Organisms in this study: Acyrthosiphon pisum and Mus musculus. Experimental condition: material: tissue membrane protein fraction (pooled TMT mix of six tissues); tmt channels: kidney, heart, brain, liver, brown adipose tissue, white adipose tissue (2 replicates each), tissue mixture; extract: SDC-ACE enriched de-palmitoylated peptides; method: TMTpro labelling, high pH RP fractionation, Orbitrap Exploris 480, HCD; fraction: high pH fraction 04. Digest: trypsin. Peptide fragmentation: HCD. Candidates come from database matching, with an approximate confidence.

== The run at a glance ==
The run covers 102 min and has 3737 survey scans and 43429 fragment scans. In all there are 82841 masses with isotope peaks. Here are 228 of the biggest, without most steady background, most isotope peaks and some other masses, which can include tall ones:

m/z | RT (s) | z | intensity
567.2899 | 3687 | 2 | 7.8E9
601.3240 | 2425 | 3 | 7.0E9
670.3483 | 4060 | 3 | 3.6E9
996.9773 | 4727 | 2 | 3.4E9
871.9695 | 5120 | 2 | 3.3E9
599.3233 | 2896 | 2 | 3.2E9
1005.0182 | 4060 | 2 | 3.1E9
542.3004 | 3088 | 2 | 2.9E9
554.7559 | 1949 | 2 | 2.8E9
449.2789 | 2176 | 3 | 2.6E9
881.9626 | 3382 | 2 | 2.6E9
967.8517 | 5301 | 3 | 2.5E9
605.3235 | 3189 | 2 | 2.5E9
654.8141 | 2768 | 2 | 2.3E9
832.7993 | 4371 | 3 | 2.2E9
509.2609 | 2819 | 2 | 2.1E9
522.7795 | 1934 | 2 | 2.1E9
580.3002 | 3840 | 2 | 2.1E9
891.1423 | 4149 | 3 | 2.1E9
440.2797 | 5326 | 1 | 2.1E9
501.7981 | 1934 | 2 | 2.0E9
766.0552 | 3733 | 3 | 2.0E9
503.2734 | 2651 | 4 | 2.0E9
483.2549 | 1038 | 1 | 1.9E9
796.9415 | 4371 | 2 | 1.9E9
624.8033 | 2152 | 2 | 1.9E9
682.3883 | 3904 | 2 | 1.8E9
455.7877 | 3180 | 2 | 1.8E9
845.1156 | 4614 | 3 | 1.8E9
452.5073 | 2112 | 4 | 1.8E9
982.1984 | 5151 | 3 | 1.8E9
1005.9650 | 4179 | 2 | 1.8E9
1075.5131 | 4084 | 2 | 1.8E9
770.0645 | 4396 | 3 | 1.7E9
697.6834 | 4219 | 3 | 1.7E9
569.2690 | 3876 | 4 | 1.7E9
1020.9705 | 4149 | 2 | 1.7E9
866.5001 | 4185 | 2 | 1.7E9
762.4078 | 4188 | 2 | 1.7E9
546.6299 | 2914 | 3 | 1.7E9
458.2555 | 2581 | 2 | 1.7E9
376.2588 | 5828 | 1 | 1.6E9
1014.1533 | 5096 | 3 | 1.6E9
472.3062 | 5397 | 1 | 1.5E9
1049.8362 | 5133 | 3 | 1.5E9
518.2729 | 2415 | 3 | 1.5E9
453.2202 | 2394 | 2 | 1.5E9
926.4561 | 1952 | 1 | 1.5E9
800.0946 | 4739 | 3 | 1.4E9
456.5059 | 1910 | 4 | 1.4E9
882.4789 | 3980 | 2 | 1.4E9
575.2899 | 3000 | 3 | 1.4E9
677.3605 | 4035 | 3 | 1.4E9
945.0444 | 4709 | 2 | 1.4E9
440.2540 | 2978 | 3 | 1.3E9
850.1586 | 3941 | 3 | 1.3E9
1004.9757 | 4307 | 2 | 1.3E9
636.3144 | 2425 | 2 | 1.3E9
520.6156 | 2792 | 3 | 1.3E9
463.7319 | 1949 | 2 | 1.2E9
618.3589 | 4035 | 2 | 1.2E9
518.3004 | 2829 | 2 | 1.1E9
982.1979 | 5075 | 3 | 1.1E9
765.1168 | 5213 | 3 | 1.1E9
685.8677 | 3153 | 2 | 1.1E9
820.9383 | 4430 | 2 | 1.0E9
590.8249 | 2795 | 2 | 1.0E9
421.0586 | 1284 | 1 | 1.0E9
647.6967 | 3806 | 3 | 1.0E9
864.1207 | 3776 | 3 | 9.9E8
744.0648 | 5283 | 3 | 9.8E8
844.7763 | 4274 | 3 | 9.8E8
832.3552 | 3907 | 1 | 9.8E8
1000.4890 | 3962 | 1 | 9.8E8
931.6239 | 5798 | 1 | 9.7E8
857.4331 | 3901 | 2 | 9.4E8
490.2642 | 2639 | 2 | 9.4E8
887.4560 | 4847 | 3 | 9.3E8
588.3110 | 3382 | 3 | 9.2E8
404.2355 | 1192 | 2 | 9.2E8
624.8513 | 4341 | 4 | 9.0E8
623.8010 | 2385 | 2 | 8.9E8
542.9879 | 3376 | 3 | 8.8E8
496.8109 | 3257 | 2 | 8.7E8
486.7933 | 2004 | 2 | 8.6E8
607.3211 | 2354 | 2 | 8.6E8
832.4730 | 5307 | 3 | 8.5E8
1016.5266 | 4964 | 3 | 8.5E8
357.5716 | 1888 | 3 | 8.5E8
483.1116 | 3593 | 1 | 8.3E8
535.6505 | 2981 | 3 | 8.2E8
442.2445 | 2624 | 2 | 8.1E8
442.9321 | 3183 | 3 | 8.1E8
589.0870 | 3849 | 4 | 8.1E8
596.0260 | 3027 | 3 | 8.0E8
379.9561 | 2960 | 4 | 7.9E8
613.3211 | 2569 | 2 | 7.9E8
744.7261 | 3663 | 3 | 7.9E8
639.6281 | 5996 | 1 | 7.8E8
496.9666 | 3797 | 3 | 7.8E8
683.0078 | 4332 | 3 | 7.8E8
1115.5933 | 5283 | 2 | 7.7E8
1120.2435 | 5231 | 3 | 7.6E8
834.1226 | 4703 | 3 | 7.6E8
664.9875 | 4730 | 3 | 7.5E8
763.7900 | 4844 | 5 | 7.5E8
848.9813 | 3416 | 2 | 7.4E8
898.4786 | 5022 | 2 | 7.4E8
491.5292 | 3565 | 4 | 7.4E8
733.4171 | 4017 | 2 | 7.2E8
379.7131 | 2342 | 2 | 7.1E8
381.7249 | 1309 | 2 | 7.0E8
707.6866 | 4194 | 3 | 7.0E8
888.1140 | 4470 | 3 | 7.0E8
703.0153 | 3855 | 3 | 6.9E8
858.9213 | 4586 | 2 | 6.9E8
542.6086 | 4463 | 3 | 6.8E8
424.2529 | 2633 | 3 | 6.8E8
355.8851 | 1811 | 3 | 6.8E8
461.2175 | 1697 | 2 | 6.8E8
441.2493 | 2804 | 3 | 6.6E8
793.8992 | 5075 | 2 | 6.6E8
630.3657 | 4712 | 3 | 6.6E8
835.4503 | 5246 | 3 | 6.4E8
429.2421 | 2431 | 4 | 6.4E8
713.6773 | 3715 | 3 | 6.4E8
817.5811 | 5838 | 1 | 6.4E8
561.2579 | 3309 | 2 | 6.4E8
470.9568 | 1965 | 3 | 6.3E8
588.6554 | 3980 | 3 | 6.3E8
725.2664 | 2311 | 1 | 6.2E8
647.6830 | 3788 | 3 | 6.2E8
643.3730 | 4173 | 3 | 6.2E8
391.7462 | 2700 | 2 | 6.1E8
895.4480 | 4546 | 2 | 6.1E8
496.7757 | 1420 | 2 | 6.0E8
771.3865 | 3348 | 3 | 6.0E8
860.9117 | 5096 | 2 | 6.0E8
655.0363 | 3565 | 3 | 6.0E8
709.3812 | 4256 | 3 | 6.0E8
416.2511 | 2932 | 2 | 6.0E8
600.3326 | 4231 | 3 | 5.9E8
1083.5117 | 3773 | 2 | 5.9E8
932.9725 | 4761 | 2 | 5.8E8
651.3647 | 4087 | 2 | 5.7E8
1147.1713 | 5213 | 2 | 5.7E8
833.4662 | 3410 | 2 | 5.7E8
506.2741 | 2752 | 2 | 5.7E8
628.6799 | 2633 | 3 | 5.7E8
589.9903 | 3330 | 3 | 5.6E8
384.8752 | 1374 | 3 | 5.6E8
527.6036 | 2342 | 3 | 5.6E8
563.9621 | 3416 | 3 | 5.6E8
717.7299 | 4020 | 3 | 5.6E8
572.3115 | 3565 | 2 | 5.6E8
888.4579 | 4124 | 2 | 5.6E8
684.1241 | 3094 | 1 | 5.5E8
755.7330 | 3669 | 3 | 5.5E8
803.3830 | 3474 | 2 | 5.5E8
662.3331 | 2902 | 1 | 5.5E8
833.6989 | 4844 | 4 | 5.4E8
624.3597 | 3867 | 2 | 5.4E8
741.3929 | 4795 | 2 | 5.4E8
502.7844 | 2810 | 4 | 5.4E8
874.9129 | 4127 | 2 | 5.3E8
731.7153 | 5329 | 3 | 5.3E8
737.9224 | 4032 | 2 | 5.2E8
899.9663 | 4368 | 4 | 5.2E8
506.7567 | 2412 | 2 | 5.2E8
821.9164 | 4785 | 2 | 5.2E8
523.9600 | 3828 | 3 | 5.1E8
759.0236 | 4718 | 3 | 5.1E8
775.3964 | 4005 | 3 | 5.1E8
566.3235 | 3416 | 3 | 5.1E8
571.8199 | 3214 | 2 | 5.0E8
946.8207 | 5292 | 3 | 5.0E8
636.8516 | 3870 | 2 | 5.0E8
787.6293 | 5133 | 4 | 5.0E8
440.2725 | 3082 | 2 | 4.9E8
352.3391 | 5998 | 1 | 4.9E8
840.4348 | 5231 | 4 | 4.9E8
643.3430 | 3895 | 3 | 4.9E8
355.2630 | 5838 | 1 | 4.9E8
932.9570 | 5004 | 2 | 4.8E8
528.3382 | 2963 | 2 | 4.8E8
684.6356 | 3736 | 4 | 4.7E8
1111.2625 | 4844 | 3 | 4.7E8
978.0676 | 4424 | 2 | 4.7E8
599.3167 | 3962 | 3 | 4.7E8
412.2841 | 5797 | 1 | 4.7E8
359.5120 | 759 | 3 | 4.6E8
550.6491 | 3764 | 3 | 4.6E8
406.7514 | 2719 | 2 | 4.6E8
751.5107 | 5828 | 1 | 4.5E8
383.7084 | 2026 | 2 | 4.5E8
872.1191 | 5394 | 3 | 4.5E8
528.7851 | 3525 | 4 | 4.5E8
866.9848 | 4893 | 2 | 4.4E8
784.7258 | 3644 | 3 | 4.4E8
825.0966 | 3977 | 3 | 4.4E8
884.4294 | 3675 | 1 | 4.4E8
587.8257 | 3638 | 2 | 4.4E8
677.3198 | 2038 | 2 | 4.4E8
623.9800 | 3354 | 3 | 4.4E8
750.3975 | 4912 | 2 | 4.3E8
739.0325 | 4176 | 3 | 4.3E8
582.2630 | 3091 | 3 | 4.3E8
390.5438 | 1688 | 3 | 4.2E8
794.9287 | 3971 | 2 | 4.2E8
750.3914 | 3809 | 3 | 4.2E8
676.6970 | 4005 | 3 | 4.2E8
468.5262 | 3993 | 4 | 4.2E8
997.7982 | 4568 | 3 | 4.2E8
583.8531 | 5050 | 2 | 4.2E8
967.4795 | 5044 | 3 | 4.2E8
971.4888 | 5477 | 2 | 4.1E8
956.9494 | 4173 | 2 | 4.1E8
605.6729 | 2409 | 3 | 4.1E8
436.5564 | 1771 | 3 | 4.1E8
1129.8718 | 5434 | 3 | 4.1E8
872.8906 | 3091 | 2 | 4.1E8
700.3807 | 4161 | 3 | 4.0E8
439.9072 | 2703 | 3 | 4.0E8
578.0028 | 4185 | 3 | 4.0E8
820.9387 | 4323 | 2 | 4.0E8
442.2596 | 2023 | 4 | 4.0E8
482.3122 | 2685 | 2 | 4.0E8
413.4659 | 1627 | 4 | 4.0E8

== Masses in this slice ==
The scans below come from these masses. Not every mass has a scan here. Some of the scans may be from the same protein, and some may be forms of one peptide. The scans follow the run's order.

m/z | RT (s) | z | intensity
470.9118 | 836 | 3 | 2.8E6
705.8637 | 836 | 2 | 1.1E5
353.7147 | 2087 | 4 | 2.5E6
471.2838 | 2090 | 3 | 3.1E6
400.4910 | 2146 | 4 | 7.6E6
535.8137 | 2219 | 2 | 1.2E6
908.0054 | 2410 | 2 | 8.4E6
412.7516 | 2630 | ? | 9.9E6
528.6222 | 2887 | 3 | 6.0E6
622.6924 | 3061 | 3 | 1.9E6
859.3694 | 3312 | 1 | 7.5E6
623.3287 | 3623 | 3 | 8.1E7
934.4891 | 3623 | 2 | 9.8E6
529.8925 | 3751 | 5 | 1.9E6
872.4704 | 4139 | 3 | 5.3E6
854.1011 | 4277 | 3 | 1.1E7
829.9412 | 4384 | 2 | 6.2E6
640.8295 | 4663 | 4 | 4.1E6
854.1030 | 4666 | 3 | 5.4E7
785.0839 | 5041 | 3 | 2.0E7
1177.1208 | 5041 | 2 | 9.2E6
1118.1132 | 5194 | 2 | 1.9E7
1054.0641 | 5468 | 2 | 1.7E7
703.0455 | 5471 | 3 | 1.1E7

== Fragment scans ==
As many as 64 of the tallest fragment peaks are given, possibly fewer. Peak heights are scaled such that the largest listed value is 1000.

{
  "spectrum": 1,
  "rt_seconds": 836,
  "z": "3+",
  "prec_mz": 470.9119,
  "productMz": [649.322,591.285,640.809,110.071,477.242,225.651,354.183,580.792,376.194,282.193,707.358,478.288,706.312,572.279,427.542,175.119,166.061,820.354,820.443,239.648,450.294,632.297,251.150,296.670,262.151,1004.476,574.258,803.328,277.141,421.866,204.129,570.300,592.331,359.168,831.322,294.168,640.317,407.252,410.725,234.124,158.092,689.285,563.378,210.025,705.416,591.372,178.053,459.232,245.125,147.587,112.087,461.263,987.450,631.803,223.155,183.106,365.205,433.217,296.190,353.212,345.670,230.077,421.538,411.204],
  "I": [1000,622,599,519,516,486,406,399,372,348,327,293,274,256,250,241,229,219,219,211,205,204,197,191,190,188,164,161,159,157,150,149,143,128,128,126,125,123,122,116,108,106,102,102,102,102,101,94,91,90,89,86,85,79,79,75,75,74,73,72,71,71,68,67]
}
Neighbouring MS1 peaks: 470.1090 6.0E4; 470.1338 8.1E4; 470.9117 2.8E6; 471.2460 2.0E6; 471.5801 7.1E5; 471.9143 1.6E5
Proposed sequence: IHRAINDNTNSR
ID confidence: very high, 99%
From: Transmembrane emp24 domain-containing protein 2 (Tmed2, Q9R0Q3)
Assigned peaks: {"immonium H": 110.071, "immonium R-NH3": 112.087, "y1-NH3": 158.092, "y1": 175.119, "b3 2+": 204.129, "a2": 223.155, "internal ND": 230.077, "b4 2+": 239.648, "y2-NH3": 245.125, "b2": 251.150, "y2": 262.151, "internal HR": 294.168, "b5 2+": 296.190, "b6 2+": 353.212, "y3-NH3": 359.168, "internal HRA": 365.205, "y3": 376.194, "b3": 407.252, "b7 2+": 410.725, "y11 3+": 433.217, "a4": 450.294, "y4-H2O": 459.232, "b4-NH3": 461.263, "y4": 477.242, "b4": 478.288, "a5": 563.378, "y10-NH3 2+": 572.279, "y5-NH3": 574.258, "y10 2+": 580.792, "y5": 591.285, "b5": 591.372, "y11-H2O 2+": 640.317, "y11-NH3 2+": 640.809, "y11 2+": 649.322, "y6-NH3": 689.285, "b6": 705.416, "y6": 706.312, "y7-NH3": 803.328, "y7": 820.354, "b7": 820.443, "y9-NH3": 987.450, "y9": 1004.476}

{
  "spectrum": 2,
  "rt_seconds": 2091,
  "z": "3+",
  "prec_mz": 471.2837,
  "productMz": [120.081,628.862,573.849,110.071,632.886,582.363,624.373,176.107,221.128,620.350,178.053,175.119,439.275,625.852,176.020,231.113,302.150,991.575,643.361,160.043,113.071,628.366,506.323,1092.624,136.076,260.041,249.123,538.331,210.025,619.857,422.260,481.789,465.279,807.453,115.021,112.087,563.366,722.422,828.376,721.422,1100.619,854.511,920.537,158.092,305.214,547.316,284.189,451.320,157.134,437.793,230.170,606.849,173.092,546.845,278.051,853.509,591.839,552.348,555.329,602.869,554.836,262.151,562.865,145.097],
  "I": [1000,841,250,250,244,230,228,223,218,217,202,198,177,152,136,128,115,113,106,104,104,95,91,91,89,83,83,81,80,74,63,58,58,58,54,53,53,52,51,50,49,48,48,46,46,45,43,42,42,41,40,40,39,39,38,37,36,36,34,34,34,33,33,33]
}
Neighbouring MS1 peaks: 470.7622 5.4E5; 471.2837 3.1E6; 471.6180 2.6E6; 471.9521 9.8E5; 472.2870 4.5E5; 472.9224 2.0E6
Proposed sequence: FTAIERK(tmtpro)SR
ID confidence: very high, 99%
From: Glutamyl aminopeptidase (Enpep, P16406)
Assigned peaks: {"immonium R-NH3": 112.087, "immonium F": 120.081, "internal TA-CO": 145.097, "y1-NH3": 158.092, "internal TA": 173.092, "y1": 175.119, "a2": 221.128, "b2-H2O": 231.113, "b2": 249.123, "y2": 262.151, "b3-H2O": 302.150, "cleaved tag": 305.214, "y8 3+": 422.260, "prec-H2O 3+": 465.279, "y5-NH3 2+": 481.789, "y6-NH3 2+": 538.331, "y6 2+": 546.845, "y7-NH3 2+": 573.849, "y7 2+": 582.363, "y8-NH3 2+": 624.373, "y8 2+": 632.886}

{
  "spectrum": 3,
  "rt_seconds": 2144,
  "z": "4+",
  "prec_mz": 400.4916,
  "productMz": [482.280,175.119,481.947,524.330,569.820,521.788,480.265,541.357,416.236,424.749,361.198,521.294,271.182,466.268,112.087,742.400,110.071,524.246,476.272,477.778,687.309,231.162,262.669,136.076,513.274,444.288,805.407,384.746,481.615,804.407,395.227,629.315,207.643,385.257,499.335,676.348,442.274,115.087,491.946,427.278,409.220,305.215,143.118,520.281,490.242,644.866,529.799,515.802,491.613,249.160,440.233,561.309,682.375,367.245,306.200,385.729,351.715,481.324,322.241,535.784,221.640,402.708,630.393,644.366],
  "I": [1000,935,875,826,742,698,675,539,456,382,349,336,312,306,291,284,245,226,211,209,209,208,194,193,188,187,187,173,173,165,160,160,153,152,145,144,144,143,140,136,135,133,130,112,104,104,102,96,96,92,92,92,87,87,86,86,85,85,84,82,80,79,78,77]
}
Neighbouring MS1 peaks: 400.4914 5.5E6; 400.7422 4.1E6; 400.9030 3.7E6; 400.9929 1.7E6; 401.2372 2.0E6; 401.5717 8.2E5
Proposed sequence: (tmtpro)-RPSGEQVPIRR
ID confidence: very high, 99%
From: Glutamyl aminopeptidase (Enpep, P16406)
Assigned peaks: {"immonium R-NH3": 112.087, "y1": 175.119, "b1 2+": 231.162, "y4-NH3 2+": 262.669, "y4 2+": 271.182, "cleaved tag": 305.215, "b4 2+": 351.715, "internal PIR": 367.245, "y6 2+": 384.746, "b5 2+": 416.236, "y3-NH3": 427.278, "y8 2+": 477.778, "b6 2+": 480.265, "y9 2+": 521.294, "y4-NH3": 524.330, "b7 2+": 529.799, "y4": 541.357, "y10-NH3 2+": 561.309, "y10 2+": 569.820}

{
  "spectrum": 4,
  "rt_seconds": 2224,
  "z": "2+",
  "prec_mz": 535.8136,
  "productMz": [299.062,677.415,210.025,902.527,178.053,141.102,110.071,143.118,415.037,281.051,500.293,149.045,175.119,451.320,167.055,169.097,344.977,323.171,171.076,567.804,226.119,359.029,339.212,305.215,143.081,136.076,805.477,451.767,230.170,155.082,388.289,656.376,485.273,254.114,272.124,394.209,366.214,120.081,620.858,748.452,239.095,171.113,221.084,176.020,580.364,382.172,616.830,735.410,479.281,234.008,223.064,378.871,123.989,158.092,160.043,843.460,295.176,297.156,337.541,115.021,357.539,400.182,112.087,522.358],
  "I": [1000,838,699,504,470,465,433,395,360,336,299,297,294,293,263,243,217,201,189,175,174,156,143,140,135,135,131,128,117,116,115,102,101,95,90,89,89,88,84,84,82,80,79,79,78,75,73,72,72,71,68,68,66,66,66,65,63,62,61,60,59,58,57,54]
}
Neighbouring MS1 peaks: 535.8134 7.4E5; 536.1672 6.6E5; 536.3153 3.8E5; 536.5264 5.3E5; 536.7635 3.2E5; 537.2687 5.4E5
Proposed sequence: APPGAPEK(tmtpro)
ID confidence: very high, 99%
From: Synaptophysin (Syp, Q62277)
Assigned peaks: {"a2": 141.102, "b2": 169.097, "internal PGA": 226.119, "a4": 295.176, "cleaved tag": 305.215, "b4": 323.171, "y4-NH3 2+": 366.214, "b5": 394.209, "y1": 451.320, "y6 2+": 451.767, "y7 2+": 500.293, "y2": 580.364, "y3": 677.415, "y4": 748.452, "y5": 805.477, "y6": 902.527}

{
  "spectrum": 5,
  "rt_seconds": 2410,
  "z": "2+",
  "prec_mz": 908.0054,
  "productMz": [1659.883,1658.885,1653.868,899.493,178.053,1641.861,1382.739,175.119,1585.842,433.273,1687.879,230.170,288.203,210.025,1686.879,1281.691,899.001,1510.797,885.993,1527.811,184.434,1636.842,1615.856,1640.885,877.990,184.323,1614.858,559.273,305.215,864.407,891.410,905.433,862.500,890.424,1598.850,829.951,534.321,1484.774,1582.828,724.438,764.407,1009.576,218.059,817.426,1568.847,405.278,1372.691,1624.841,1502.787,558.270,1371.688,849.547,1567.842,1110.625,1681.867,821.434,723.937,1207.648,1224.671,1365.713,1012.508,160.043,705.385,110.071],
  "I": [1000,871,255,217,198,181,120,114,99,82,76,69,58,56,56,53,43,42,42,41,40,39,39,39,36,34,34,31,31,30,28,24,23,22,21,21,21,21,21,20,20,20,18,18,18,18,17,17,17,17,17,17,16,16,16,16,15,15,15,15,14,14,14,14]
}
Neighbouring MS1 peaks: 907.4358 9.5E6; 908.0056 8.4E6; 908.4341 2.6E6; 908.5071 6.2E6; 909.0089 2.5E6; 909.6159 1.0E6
Proposed sequence: (tmtpro)-QTGNTC(cam)K(tmtpro)ELR
ID confidence: very high, 99%
From: Synaptophysin (Syp, Q62277)
Assigned peaks: {"y1": 175.119, "y2": 288.203, "cleaved tag": 305.215, "a1": 405.278, "b1": 433.273, "b2": 534.321, "b4": 705.385, "b8 2+": 764.407, "y4": 849.547, "prec-H2O 2+": 899.001, "prec-NH3 2+": 899.493, "y5": 1009.576, "y6": 1110.625, "y7-NH3": 1207.648, "y7": 1224.671, "y8": 1281.691, "y9-NH3": 1365.713, "y9": 1382.739, "b8": 1527.811, "b9": 1640.885}

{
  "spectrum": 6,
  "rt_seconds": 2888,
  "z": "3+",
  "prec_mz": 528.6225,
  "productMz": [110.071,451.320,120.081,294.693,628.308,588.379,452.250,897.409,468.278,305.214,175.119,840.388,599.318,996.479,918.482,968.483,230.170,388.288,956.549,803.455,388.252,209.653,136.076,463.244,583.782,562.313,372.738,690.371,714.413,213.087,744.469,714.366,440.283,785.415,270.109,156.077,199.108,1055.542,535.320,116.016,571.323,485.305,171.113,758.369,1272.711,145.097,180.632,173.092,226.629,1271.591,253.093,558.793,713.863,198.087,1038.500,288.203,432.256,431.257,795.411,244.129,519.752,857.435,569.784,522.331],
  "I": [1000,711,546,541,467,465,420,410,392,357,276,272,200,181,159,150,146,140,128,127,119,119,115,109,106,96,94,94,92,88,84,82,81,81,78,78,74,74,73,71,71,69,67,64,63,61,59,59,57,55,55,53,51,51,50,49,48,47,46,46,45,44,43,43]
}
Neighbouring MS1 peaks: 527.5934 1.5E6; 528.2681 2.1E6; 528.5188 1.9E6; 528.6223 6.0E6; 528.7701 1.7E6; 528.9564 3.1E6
Proposed sequence: (tmtpro)-YC(cam)PDGVHK(tmtpro)
ID confidence: very high, 99%
From: Serine/threonine-protein kinase VRK1 (Vrk1, Q80X41)
Assigned peaks: {"immonium H": 110.071, "immonium Y": 136.076, "internal PD": 213.087, "internal PDG": 270.109, "y2 2+": 294.693, "cleaved tag": 305.214, "y4 2+": 372.738, "a1": 440.283, "y1": 451.320, "b1": 468.278, "y7 2+": 558.793, "y2": 588.379, "b2": 628.308, "y4": 744.469, "b4": 840.388, "b5": 897.409, "y6": 956.549, "a6": 968.483, "b6": 996.479}

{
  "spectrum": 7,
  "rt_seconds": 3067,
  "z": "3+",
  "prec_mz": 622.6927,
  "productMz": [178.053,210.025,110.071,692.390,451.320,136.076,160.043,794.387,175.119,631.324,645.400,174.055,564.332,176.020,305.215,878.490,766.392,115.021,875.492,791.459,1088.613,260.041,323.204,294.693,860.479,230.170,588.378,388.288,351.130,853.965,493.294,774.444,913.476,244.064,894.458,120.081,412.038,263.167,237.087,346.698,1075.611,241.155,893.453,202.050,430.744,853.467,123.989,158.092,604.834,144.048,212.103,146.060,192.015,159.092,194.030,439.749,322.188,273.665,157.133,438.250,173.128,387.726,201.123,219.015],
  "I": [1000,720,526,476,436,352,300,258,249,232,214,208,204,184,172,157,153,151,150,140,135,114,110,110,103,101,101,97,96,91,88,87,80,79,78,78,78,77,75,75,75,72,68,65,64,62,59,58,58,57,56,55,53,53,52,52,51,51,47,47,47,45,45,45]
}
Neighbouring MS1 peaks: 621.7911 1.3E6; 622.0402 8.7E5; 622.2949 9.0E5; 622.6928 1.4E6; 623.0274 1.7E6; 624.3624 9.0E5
Proposed sequence: (tmtpro)-TSAQVSLTEGHK(tmtpro)
ID confidence: very high, 99%
From: von Willebrand factor A domain-containing protein 5A (Vwa5a, Q99KC8)
Assigned peaks: {"immonium H": 110.071, "y2 2+": 294.693, "cleaved tag": 305.215, "y3 2+": 323.204, "y4 2+": 387.726, "y5 2+": 438.250, "y1": 451.320, "b2": 493.294, "b3": 564.332, "y2": 588.378, "y3": 645.400, "b4": 692.390, "y4": 774.444, "b5": 791.459, "b6-H2O": 860.479, "y5": 875.492, "b6": 878.490, "y7": 1075.611}

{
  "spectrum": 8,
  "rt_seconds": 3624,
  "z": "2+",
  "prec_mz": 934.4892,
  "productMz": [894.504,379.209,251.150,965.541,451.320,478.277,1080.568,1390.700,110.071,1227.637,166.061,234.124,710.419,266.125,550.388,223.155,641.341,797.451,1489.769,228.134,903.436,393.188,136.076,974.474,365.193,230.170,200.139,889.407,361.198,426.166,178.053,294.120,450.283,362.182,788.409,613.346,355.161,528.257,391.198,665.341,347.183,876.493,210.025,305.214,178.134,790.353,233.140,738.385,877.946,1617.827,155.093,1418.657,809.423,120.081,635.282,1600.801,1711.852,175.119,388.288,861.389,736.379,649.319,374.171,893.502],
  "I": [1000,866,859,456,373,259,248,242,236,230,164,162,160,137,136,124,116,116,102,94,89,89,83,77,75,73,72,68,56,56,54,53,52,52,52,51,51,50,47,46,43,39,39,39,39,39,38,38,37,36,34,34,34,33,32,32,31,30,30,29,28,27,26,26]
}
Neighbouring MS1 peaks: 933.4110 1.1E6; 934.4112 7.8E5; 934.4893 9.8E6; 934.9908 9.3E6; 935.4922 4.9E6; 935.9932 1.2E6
Proposed sequence: LHQVYFDAPSC(cam)VK(tmtpro)
ID confidence: very high, 99%
From: Synaptophysin (Syp, Q62277)
Assigned peaks: {"immonium H": 110.071, "immonium F": 120.081, "immonium Y": 136.076, "internal QV-CO": 200.139, "a2": 223.155, "internal QV": 228.134, "b2-H2O": 233.140, "b2": 251.150, "internal HQ": 266.125, "cleaved tag": 305.214, "b3-H2O": 361.198, "b3-NH3": 362.182, "internal HQV": 365.193, "b3": 379.209, "internal QVY": 391.198, "internal YFD": 426.166, "a4": 450.283, "y1": 451.320, "b4": 478.277, "internal HQVY": 528.257, "y2": 550.388, "a5": 613.346, "b5": 641.341, "y3": 710.419, "y10-H2O 2+": 736.379, "b6": 788.409, "y4": 797.451, "y11 2+": 809.423, "y5-H2O": 876.493, "y12 2+": 877.946, "y5": 894.504, "b7": 903.436, "y6": 965.541, "b8": 974.474, "y7": 1080.568, "y8": 1227.637, "y9": 1390.700, "y10": 1489.769, "y11-NH3": 1600.801, "y11": 1617.827}

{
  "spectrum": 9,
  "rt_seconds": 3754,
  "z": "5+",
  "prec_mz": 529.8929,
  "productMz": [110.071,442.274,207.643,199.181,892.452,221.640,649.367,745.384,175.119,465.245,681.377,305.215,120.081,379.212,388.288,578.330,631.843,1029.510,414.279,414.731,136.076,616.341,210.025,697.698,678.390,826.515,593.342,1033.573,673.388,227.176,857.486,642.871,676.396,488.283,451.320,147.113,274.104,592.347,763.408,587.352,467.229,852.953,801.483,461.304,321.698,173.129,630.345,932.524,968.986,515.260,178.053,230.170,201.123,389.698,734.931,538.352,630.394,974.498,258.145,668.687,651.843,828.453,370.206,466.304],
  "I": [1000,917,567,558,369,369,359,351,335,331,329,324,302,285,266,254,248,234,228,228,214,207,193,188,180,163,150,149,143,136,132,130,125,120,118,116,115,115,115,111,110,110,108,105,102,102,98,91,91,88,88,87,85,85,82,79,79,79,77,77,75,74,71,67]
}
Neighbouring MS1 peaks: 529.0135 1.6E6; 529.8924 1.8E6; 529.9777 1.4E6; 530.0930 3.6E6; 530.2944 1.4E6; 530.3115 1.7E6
Proposed sequence: (tmtpro)-HLSDAINEK(tmtpro)HFEQAIER
ID confidence: very high, 99%
From: Mitochondrial inner membrane m-AAA protease component AFG3L2 (Afg3l2, Q8JZQ2)
Assigned peaks: {"immonium H": 110.071, "immonium F": 120.081, "internal LS-CO": 173.129, "y1": 175.119, "internal LS": 201.123, "b1 2+": 221.640, "internal SDA": 274.104, "cleaved tag": 305.215, "b3 2+": 321.698, "b4-H2O 2+": 370.206, "b4 2+": 379.212, "a1": 414.279, "b5 2+": 414.731, "b1": 442.274, "y4": 488.283, "y8 2+": 515.260, "y5": 616.341, "y13 3+": 630.345, "y14 3+": 668.687, "internal NEK(tmtpro)": 676.396, "y15 3+": 697.698, "y6": 745.384, "b5": 828.453, "y11 2+": 852.953, "y7": 892.452, "y8": 1029.510}

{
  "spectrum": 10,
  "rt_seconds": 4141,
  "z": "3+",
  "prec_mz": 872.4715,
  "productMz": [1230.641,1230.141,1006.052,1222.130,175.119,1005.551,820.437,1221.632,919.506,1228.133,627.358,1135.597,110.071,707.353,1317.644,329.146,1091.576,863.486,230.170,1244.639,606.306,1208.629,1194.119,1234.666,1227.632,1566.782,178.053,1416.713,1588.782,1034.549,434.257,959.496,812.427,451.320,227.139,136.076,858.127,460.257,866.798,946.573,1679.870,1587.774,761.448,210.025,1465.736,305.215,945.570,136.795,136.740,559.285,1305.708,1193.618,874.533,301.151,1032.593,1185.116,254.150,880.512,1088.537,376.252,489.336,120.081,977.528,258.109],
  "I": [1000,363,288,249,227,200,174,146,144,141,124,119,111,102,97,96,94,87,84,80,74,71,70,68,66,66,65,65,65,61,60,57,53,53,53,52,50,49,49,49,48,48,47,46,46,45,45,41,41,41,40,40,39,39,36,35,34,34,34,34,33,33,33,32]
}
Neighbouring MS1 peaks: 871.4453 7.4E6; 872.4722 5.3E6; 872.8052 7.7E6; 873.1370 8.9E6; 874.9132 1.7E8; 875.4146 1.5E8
Proposed sequence: (tmtpro)-EGDTLVLTC(cam)AVTGNPRPNQIR
ID confidence: high, 90%
From: Cell adhesion molecule 4 (Cadm4, Q8R464)
Assigned peaks: {"y1": 175.119, "cleaved tag": 305.215, "b1": 434.257, "b3": 606.306, "y5": 627.358, "b4": 707.353, "b5": 820.437, "y7-NH3": 863.486, "prec-NH3 3+": 866.798, "y7": 880.512, "b6": 919.506, "y8-NH3": 977.528, "y18 2+": 1005.551, "y18 2+ M+1": 1006.052, "b7": 1032.593, "y9-NH3": 1034.549, "y20 2+": 1091.576, "y10-NH3": 1135.597, "y11-NH3": 1234.666, "y12-NH3": 1305.708, "y13-NH3": 1465.736, "y14-NH3": 1566.782, "y15-NH3": 1679.870}

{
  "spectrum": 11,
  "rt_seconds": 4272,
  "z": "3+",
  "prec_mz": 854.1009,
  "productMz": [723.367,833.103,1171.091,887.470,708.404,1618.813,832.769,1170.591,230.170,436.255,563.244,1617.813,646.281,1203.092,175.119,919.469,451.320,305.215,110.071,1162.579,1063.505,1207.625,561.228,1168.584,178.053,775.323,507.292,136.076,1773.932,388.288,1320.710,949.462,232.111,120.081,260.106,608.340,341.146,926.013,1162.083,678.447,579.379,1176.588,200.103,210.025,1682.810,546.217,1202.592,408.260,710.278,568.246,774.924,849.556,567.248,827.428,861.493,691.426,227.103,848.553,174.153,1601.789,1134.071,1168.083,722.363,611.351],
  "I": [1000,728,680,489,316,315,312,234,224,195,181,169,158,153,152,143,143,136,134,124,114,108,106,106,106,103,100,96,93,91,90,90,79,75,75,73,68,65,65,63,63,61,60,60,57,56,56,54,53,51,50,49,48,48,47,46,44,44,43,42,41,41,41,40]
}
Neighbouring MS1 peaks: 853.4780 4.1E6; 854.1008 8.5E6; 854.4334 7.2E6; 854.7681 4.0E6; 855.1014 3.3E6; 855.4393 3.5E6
Proposed sequence: (tmtpro)-MATDPENIIK(tmtpro)EM(ox)PMC(cam)R
ID confidence: very high, 98%
From: Synaptophysin (Syp, Q62277)
Assigned peaks: {"y1": 175.119, "cleaved tag": 305.215, "internal PEN": 341.146, "a1": 408.260, "b1": 436.255, "b2": 507.292, "y4-NH3": 546.217, "y4": 563.244, "b3": 608.340, "y5-CH4SO": 646.281, "y5": 710.278, "b4": 723.367, "y6-CH4SO": 775.323, "prec-CH4SO 3+": 832.769, "prec-CH4SO 3+ M+1": 833.103, "b10 2+": 861.493, "y12-CH4SO 2+": 887.470, "y12 2+": 919.469, "b11 2+": 926.013, "b6": 949.462, "b7": 1063.505, "b8": 1176.588, "y7-CH4SO": 1207.625, "y8-CH4SO": 1320.710, "y12-CH4SO": 1773.932}

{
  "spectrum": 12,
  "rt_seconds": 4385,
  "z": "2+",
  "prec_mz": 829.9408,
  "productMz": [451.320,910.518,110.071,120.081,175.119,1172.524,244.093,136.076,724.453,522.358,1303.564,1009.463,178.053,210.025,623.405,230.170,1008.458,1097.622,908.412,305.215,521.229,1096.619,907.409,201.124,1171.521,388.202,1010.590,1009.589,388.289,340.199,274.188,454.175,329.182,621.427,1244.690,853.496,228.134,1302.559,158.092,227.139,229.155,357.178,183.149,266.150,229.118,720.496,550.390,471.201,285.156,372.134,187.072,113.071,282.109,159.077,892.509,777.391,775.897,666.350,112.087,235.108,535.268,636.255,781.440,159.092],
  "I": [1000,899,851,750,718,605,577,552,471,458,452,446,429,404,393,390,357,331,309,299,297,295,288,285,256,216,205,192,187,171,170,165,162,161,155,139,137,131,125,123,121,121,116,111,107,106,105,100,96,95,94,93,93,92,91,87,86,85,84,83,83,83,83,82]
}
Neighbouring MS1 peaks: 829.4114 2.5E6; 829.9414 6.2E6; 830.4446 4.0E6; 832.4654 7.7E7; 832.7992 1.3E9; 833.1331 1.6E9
Proposed sequence: GMGGLFSVGETTAK(tmtpro)
ID confidence: very high, 99%
From: Mitochondrial inner membrane m-AAA protease component AFG3L2 (Afg3l2, Q8JZQ2)
Assigned peaks: {"immonium F": 120.081, "internal GGL": 228.134, "cleaved tag": 305.215, "y1": 451.320, "y2": 522.358, "y3": 623.405, "y4": 724.453, "y5": 853.496, "y6-H2O": 892.509, "y6": 910.518, "y7": 1009.589, "y7 M+1": 1010.590, "y8": 1096.619, "y8 M+1": 1097.622}

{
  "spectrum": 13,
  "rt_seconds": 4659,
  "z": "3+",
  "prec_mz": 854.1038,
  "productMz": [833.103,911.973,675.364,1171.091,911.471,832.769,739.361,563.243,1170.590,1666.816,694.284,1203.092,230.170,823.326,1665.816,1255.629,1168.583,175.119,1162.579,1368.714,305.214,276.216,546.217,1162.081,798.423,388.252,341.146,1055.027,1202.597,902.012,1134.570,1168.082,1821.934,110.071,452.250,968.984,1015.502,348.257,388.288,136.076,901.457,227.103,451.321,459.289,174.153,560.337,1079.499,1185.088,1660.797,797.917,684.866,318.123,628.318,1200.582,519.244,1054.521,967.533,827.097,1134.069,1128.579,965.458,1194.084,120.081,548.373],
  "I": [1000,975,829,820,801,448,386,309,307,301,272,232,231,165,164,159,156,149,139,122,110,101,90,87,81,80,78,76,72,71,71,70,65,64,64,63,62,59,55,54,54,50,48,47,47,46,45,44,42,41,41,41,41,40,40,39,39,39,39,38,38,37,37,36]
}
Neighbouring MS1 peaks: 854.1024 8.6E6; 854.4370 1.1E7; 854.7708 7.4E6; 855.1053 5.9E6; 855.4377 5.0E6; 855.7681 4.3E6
Proposed sequence: (tmtpro)-M(ox)ATDPENIIK(tmtpro)EMPMC(cam)R
ID confidence: very high, 99%
From: Synaptophysin (Syp, Q62277)
Assigned peaks: {"y1": 175.119, "cleaved tag": 305.214, "y2-NH3": 318.123, "internal PEN": 341.146, "b1": 452.250, "b2-CH4SO": 459.289, "y4-NH3": 546.217, "b3-CH4SO": 560.337, "y4": 563.243, "y7 2+": 628.318, "b4-CH4SO": 675.364, "y8 2+": 684.866, "y5": 694.284, "b4": 739.361, "y10 2+": 798.423, "y6": 823.326, "prec-CH4SO 3+": 832.769, "prec-CH4SO 3+ M+1": 833.103, "b6-CH4SO": 901.457, "y12 2+": 911.471, "y12 2+ M+1": 911.973, "b6": 965.458, "y13 2+": 968.984, "b7-CH4SO": 1015.502, "y15 2+": 1055.027, "b7": 1079.499, "b8-CH4SO": 1128.579, "b15-NH3 2+": 1185.088, "y7": 1255.629, "y8": 1368.714, "y12": 1821.934}

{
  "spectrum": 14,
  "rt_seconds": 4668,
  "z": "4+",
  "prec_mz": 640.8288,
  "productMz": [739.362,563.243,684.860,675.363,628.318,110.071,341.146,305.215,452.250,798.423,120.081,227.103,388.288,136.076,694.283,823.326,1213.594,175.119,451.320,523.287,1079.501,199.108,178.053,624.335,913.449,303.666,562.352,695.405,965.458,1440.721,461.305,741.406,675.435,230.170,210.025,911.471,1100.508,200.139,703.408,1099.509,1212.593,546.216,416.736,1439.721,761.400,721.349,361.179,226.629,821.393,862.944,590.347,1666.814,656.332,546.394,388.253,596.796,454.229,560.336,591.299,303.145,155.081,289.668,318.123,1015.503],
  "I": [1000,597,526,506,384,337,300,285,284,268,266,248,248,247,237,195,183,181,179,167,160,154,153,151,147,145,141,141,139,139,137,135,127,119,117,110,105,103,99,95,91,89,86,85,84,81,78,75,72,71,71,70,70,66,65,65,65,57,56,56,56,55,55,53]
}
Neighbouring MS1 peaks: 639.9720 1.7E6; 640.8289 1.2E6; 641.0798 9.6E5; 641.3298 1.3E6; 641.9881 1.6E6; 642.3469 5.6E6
Same neutral mass as scan 13, at another charge and at about the same time. Shared peaks include that scan's y1, y4, y5, y6, y7 2+, y8 2+, y10 2+ and y12 2+.
Proposed sequence: (tmtpro)-M(ox)ATDPENIIK(tmtpro)EMPMC(cam)R
ID confidence: very high, 99%
From: Synaptophysin (Syp, Q62277)
Assigned peaks: {"y1": 175.119, "internal PE-CO": 199.108, "internal PE": 227.103, "cleaved tag": 305.215, "y2-NH3": 318.123, "internal PEN": 341.146, "b1": 452.250, "internal PENI": 454.229, "b2": 523.287, "y4-NH3": 546.216, "internal IK(tmtpro)": 546.394, "b3-CH4SO": 560.336, "internal K(tmtpro)E": 562.352, "y4": 563.243, "b3": 624.335, "y7 2+": 628.318, "b4-CH4SO": 675.363, "internal IK(tmtpro)E": 675.435, "y8 2+": 684.860, "y5": 694.283, "b4-H2O": 721.349, "b4": 739.362, "y9 2+": 741.406, "y10 2+": 798.423, "y6": 823.326, "y11 2+": 862.944, "y12 2+": 911.471, "b6": 965.458, "b7-CH4SO": 1015.503, "b7": 1079.501}

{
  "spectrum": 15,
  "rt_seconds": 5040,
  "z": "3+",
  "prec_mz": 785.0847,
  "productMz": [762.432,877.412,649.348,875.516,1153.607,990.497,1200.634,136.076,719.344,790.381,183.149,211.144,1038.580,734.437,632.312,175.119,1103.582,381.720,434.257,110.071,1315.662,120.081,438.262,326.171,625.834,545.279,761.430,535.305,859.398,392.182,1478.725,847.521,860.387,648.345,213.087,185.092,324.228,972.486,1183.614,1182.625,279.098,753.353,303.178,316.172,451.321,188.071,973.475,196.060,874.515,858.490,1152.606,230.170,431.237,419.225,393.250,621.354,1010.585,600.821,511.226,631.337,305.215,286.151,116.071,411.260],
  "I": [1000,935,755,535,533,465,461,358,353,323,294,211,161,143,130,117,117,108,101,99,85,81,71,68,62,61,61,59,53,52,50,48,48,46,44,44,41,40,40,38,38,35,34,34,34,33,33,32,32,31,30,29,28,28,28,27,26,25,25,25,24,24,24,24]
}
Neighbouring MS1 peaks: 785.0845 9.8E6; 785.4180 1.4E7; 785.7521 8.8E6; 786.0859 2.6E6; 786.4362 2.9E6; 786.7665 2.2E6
Proposed sequence: (tmtpro)-ETNLLYDPLLSASSNQQR
ID confidence: very high, 99%
From: Glutamyl aminopeptidase (Enpep, P16406)
Assigned peaks: {"immonium Y": 136.076, "y1": 175.119, "internal PL-CO": 183.149, "internal DP-CO": 185.092, "internal PL": 211.144, "internal DP": 213.087, "internal YD": 279.098, "y2-NH3": 286.151, "y2": 303.178, "cleaved tag": 305.215, "internal PLL": 324.228, "internal DPL": 326.171, "internal LYD": 392.182, "internal PLLS": 411.260, "y3": 431.237, "b1": 434.257, "b2": 535.305, "y4": 545.279, "y11 2+": 600.821, "a3": 621.354, "b3-H2O": 631.337, "y5": 632.312, "b3": 649.348, "y6": 719.344, "a4": 734.437, "b4": 762.432, "y7": 790.381, "a5": 847.521, "b5-NH3": 858.490, "y8-H2O": 859.398, "y8-NH3": 860.387, "b5": 875.516, "y8": 877.412, "y9-H2O": 972.486, "y9-NH3": 973.475, "y9": 990.497, "a6": 1010.585, "b6": 1038.580, "y10": 1103.582, "b7": 1153.607, "y11-H2O": 1182.625, "y11-NH3": 1183.614, "y11": 1200.634, "y12": 1315.662, "y13": 1478.725}

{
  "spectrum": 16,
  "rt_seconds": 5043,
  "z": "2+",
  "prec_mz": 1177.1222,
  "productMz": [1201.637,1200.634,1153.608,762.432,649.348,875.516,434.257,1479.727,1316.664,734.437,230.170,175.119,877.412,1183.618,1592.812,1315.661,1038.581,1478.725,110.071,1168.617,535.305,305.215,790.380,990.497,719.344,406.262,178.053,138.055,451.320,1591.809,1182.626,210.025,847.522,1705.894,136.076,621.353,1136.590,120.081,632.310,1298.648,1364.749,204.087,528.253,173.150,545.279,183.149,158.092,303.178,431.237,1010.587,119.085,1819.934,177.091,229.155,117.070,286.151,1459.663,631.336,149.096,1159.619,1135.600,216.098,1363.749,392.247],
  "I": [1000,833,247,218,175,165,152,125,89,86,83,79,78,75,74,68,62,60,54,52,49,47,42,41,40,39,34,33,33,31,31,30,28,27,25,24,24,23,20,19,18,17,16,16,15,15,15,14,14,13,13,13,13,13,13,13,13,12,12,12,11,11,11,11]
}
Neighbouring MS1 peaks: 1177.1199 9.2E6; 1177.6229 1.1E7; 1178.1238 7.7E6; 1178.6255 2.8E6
Same neutral mass as scan 15, at another charge and at about the same time. Shared peaks include that scan's y5, y6, y7, y8, y9, y11, y12 and y13.
Proposed sequence: (tmtpro)-ETNLLYDPLLSASSNQQR
ID confidence: very high, 99%
From: Glutamyl aminopeptidase (Enpep, P16406)
Assigned peaks: {"immonium Y": 136.076, "y1-NH3": 158.092, "y1": 175.119, "internal TN": 216.098, "y2-NH3": 286.151, "y2": 303.178, "cleaved tag": 305.215, "a1": 406.262, "y3": 431.237, "b1": 434.257, "y4-NH3": 528.253, "b2": 535.305, "y4": 545.279, "a3": 621.353, "b3-H2O": 631.336, "y5": 632.310, "b3": 649.348, "y6": 719.344, "a4": 734.437, "b4": 762.432, "y7": 790.380, "a5": 847.522, "b5": 875.516, "y8": 877.412, "y9": 990.497, "a6": 1010.587, "b6": 1038.581, "b7-H2O": 1135.600, "b7-NH3": 1136.590, "b7": 1153.608, "prec-NH3 2+": 1168.617, "y11-H2O": 1182.626, "y11-NH3": 1183.618, "y11": 1200.634, "y11 M+1": 1201.637, "y12": 1315.661, "y12 M+1": 1316.664, "b9": 1363.749, "b9 M+1": 1364.749, "y13": 1478.725, "y14": 1591.809}

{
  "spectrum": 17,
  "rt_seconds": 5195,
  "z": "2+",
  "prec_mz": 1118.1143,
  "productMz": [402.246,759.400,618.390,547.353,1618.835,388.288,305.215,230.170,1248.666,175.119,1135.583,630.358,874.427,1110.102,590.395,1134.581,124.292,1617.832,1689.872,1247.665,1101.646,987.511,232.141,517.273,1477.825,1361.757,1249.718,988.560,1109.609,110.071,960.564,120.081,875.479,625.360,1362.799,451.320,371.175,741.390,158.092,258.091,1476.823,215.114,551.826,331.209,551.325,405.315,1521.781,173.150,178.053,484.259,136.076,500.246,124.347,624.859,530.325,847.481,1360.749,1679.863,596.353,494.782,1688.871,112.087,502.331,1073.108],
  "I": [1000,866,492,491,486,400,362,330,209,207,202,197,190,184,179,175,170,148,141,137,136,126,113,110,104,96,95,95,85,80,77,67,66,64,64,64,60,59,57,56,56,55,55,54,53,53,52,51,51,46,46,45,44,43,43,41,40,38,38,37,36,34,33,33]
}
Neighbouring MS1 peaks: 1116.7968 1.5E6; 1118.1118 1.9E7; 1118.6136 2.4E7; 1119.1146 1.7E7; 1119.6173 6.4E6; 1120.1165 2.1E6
Proposed sequence: K(tmtpro)NAPC(cam)ILFIDEIDAVGR
ID confidence: moderate, 80%
Other contenders: (tmtpro)-KNAPC(cam)ILFIDEIDAVGR - very low, 15%
Localization is not certain.
From: Mitochondrial inner membrane m-AAA protease component AFG3L2 (Afg3l2, Q8JZQ2)
Assigned peaks (top candidate): {"immonium R-NH3": 112.087, "immonium F": 120.081, "y1-NH3": 158.092, "y1": 175.119, "y2-NH3": 215.114, "y2": 232.141, "internal PC(cam)": 258.091, "cleaved tag": 305.215, "y3": 331.209, "internal PC(cam)I": 371.175, "y4": 402.246, "a1": 405.315, "internal PC(cam)IL": 484.259, "y5-NH3": 500.246, "y5": 517.273, "b2-NH3": 530.325, "b2": 547.353, "a3": 590.395, "b3": 618.390, "b8 2+": 624.859, "b8 2+ M+1": 625.360, "y6": 630.358, "y7-H2O": 741.390, "y7": 759.400, "a5": 847.481, "y8": 874.427, "b5": 875.479, "a6": 960.564, "y9": 987.511, "b6": 988.560, "b7": 1101.646, "y10": 1134.581, "y10 M+1": 1135.583, "y11": 1247.665, "y11 M+1": 1248.666, "y12": 1360.749, "b10": 1476.823, "y14": 1617.832, "y15": 1688.871}

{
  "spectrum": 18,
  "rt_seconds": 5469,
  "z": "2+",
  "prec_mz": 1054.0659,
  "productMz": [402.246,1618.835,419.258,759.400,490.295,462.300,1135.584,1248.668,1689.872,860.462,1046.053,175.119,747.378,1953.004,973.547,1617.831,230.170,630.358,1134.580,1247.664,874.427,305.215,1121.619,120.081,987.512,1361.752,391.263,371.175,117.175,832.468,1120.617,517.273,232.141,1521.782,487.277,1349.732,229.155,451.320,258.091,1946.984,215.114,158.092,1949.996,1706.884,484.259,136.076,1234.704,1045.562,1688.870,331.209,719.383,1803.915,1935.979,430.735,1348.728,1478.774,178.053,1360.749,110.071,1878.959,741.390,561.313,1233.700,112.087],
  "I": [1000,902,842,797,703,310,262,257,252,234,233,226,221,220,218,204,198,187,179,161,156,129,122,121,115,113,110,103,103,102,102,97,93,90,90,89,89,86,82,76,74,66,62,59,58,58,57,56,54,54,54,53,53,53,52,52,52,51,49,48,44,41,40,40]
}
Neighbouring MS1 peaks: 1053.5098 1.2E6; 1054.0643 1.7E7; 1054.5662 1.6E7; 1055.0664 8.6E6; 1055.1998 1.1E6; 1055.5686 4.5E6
Proposed sequence: (tmtpro)-NAPC(cam)ILFIDEIDAVGR
ID confidence: very high, 99%
From: Mitochondrial inner membrane m-AAA protease component AFG3L2 (Afg3l2, Q8JZQ2)
Assigned peaks: {"immonium R-NH3": 112.087, "immonium F": 120.081, "y1-NH3": 158.092, "y1": 175.119, "y2-NH3": 215.114, "y2": 232.141, "internal PC(cam)": 258.091, "cleaved tag": 305.215, "y3": 331.209, "internal PC(cam)I": 371.175, "a1": 391.263, "y4": 402.246, "b1": 419.258, "a2": 462.300, "internal PC(cam)IL": 484.259, "b2": 490.295, "y5": 517.273, "y6": 630.358, "a4": 719.383, "y7-H2O": 741.390, "b4": 747.378, "y7": 759.400, "a5": 832.468, "b5": 860.462, "y8": 874.427, "b6": 973.547, "y9": 987.512, "b7": 1120.617, "b7 M+1": 1121.619, "y10": 1134.580, "b8": 1233.700, "b8 M+1": 1234.704, "y11": 1247.664, "b9": 1348.728, "y12": 1360.749, "y14": 1617.831, "y15": 1688.870}

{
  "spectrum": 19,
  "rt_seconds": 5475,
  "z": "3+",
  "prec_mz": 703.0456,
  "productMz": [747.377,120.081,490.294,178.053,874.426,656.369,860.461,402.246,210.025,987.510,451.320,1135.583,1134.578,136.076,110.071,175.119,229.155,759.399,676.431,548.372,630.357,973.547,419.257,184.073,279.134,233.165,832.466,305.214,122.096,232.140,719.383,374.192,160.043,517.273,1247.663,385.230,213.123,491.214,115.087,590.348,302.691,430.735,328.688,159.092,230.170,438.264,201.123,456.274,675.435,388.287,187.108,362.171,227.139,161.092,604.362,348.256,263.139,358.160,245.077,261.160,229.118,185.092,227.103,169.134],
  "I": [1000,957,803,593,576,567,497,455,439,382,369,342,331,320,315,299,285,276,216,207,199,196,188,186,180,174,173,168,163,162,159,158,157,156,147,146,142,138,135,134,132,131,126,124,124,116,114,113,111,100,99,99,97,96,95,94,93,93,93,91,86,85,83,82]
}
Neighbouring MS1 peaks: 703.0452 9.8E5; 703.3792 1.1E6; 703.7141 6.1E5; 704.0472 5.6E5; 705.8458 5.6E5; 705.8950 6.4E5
The same neutral mass as scan 18, in a different charge state and at about the same time. Recurring here: scan 18's y4, y5, y6, y7, y8, y9, y10 and y11.
Proposed sequence: (tmtpro)-NAPC(cam)ILFIDEIDAVGR
ID confidence: very high, 99%
From: Mitochondrial inner membrane m-AAA protease component AFG3L2 (Afg3l2, Q8JZQ2)
Assigned peaks: {"immonium F": 120.081, "y1": 175.119, "internal ID-CO": 201.123, "internal ID": 229.118, "y2": 232.140, "internal LF-CO": 233.165, "internal DE": 245.077, "internal LF": 261.160, "cleaved tag": 305.214, "internal IDE": 358.160, "y4": 402.246, "b1": 419.257, "b2": 490.294, "y5": 517.273, "y6": 630.357, "a4": 719.383, "b4": 747.377, "y7": 759.399, "a5": 832.466, "b5": 860.461, "y8": 874.426, "b6": 973.547, "y9": 987.510, "y10": 1134.578, "y10 M+1": 1135.583, "y11": 1247.663}

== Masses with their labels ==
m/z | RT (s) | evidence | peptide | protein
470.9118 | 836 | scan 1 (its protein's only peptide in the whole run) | IHRAINDNTNSR | Tmed2 (rests on one peptide)
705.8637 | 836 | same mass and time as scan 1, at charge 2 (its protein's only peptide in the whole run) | IHRAINDNTNSR | Tmed2 (rests on one peptide)
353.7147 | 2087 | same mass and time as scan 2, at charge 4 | FTAIERK(tmtpro)SR | Enpep
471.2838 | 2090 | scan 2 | FTAIERK(tmtpro)SR | Enpep
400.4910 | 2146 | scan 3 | (tmtpro)-RPSGEQVPIRR | Enpep
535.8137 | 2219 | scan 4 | APPGAPEK(tmtpro) | Syp
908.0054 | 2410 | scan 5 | (tmtpro)-QTGNTC(cam)K(tmtpro)ELR | Syp
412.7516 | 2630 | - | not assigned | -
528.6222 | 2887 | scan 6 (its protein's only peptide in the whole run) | (tmtpro)-YC(cam)PDGVHK(tmtpro) | Vrk1 (rests on one peptide)
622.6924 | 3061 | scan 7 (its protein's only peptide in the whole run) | (tmtpro)-TSAQVSLTEGHK(tmtpro) | Vwa5a (rests on one peptide)
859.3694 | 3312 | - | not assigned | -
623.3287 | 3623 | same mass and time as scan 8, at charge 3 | LHQVYFDAPSC(cam)VK(tmtpro) | Syp
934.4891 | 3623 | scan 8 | LHQVYFDAPSC(cam)VK(tmtpro) | Syp
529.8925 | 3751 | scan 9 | (tmtpro)-HLSDAINEK(tmtpro)HFEQAIER | Afg3l2
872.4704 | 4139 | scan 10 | (tmtpro)-EGDTLVLTC(cam)AVTGNPRPNQIR | Cadm4
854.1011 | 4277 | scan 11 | (tmtpro)-MATDPENIIK(tmtpro)EM(ox)PMC(cam)R | Syp
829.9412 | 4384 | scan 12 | GMGGLFSVGETTAK(tmtpro) | Afg3l2
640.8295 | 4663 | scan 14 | (tmtpro)-M(ox)ATDPENIIK(tmtpro)EMPMC(cam)R | Syp
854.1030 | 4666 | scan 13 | (tmtpro)-M(ox)ATDPENIIK(tmtpro)EMPMC(cam)R | Syp
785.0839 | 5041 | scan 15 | (tmtpro)-ETNLLYDPLLSASSNQQR | Enpep
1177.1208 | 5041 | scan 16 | (tmtpro)-ETNLLYDPLLSASSNQQR | Enpep
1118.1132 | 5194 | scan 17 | K(tmtpro)NAPC(cam)ILFIDEIDAVGR (site uncertain) | Afg3l2
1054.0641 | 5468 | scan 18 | (tmtpro)-NAPC(cam)ILFIDEIDAVGR | Afg3l2
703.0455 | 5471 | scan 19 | (tmtpro)-NAPC(cam)ILFIDEIDAVGR | Afg3l2

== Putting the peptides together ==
- Scans 2, 3, 15 and 16: 3 peptides of Glutamyl aminopeptidase (Enpep, P16406). These scans cover residues 141-151, 286-294 and 361-378 of its 945 residues.
- Scans 4, 5, 8, 11, 13 and 14: 4 peptides of Synaptophysin (Syp, Q62277). These scans cover residues 77-89, 170-195 and 236-243 of its 314 residues.
- Scans 9, 12, 17, 18 and 19: 4 peptides of Mitochondrial inner membrane m-AAA protease component AFG3L2 (Afg3l2, Q8JZQ2). These scans cover residues 283-296, 397-413 and 534-550 of its 802 residues.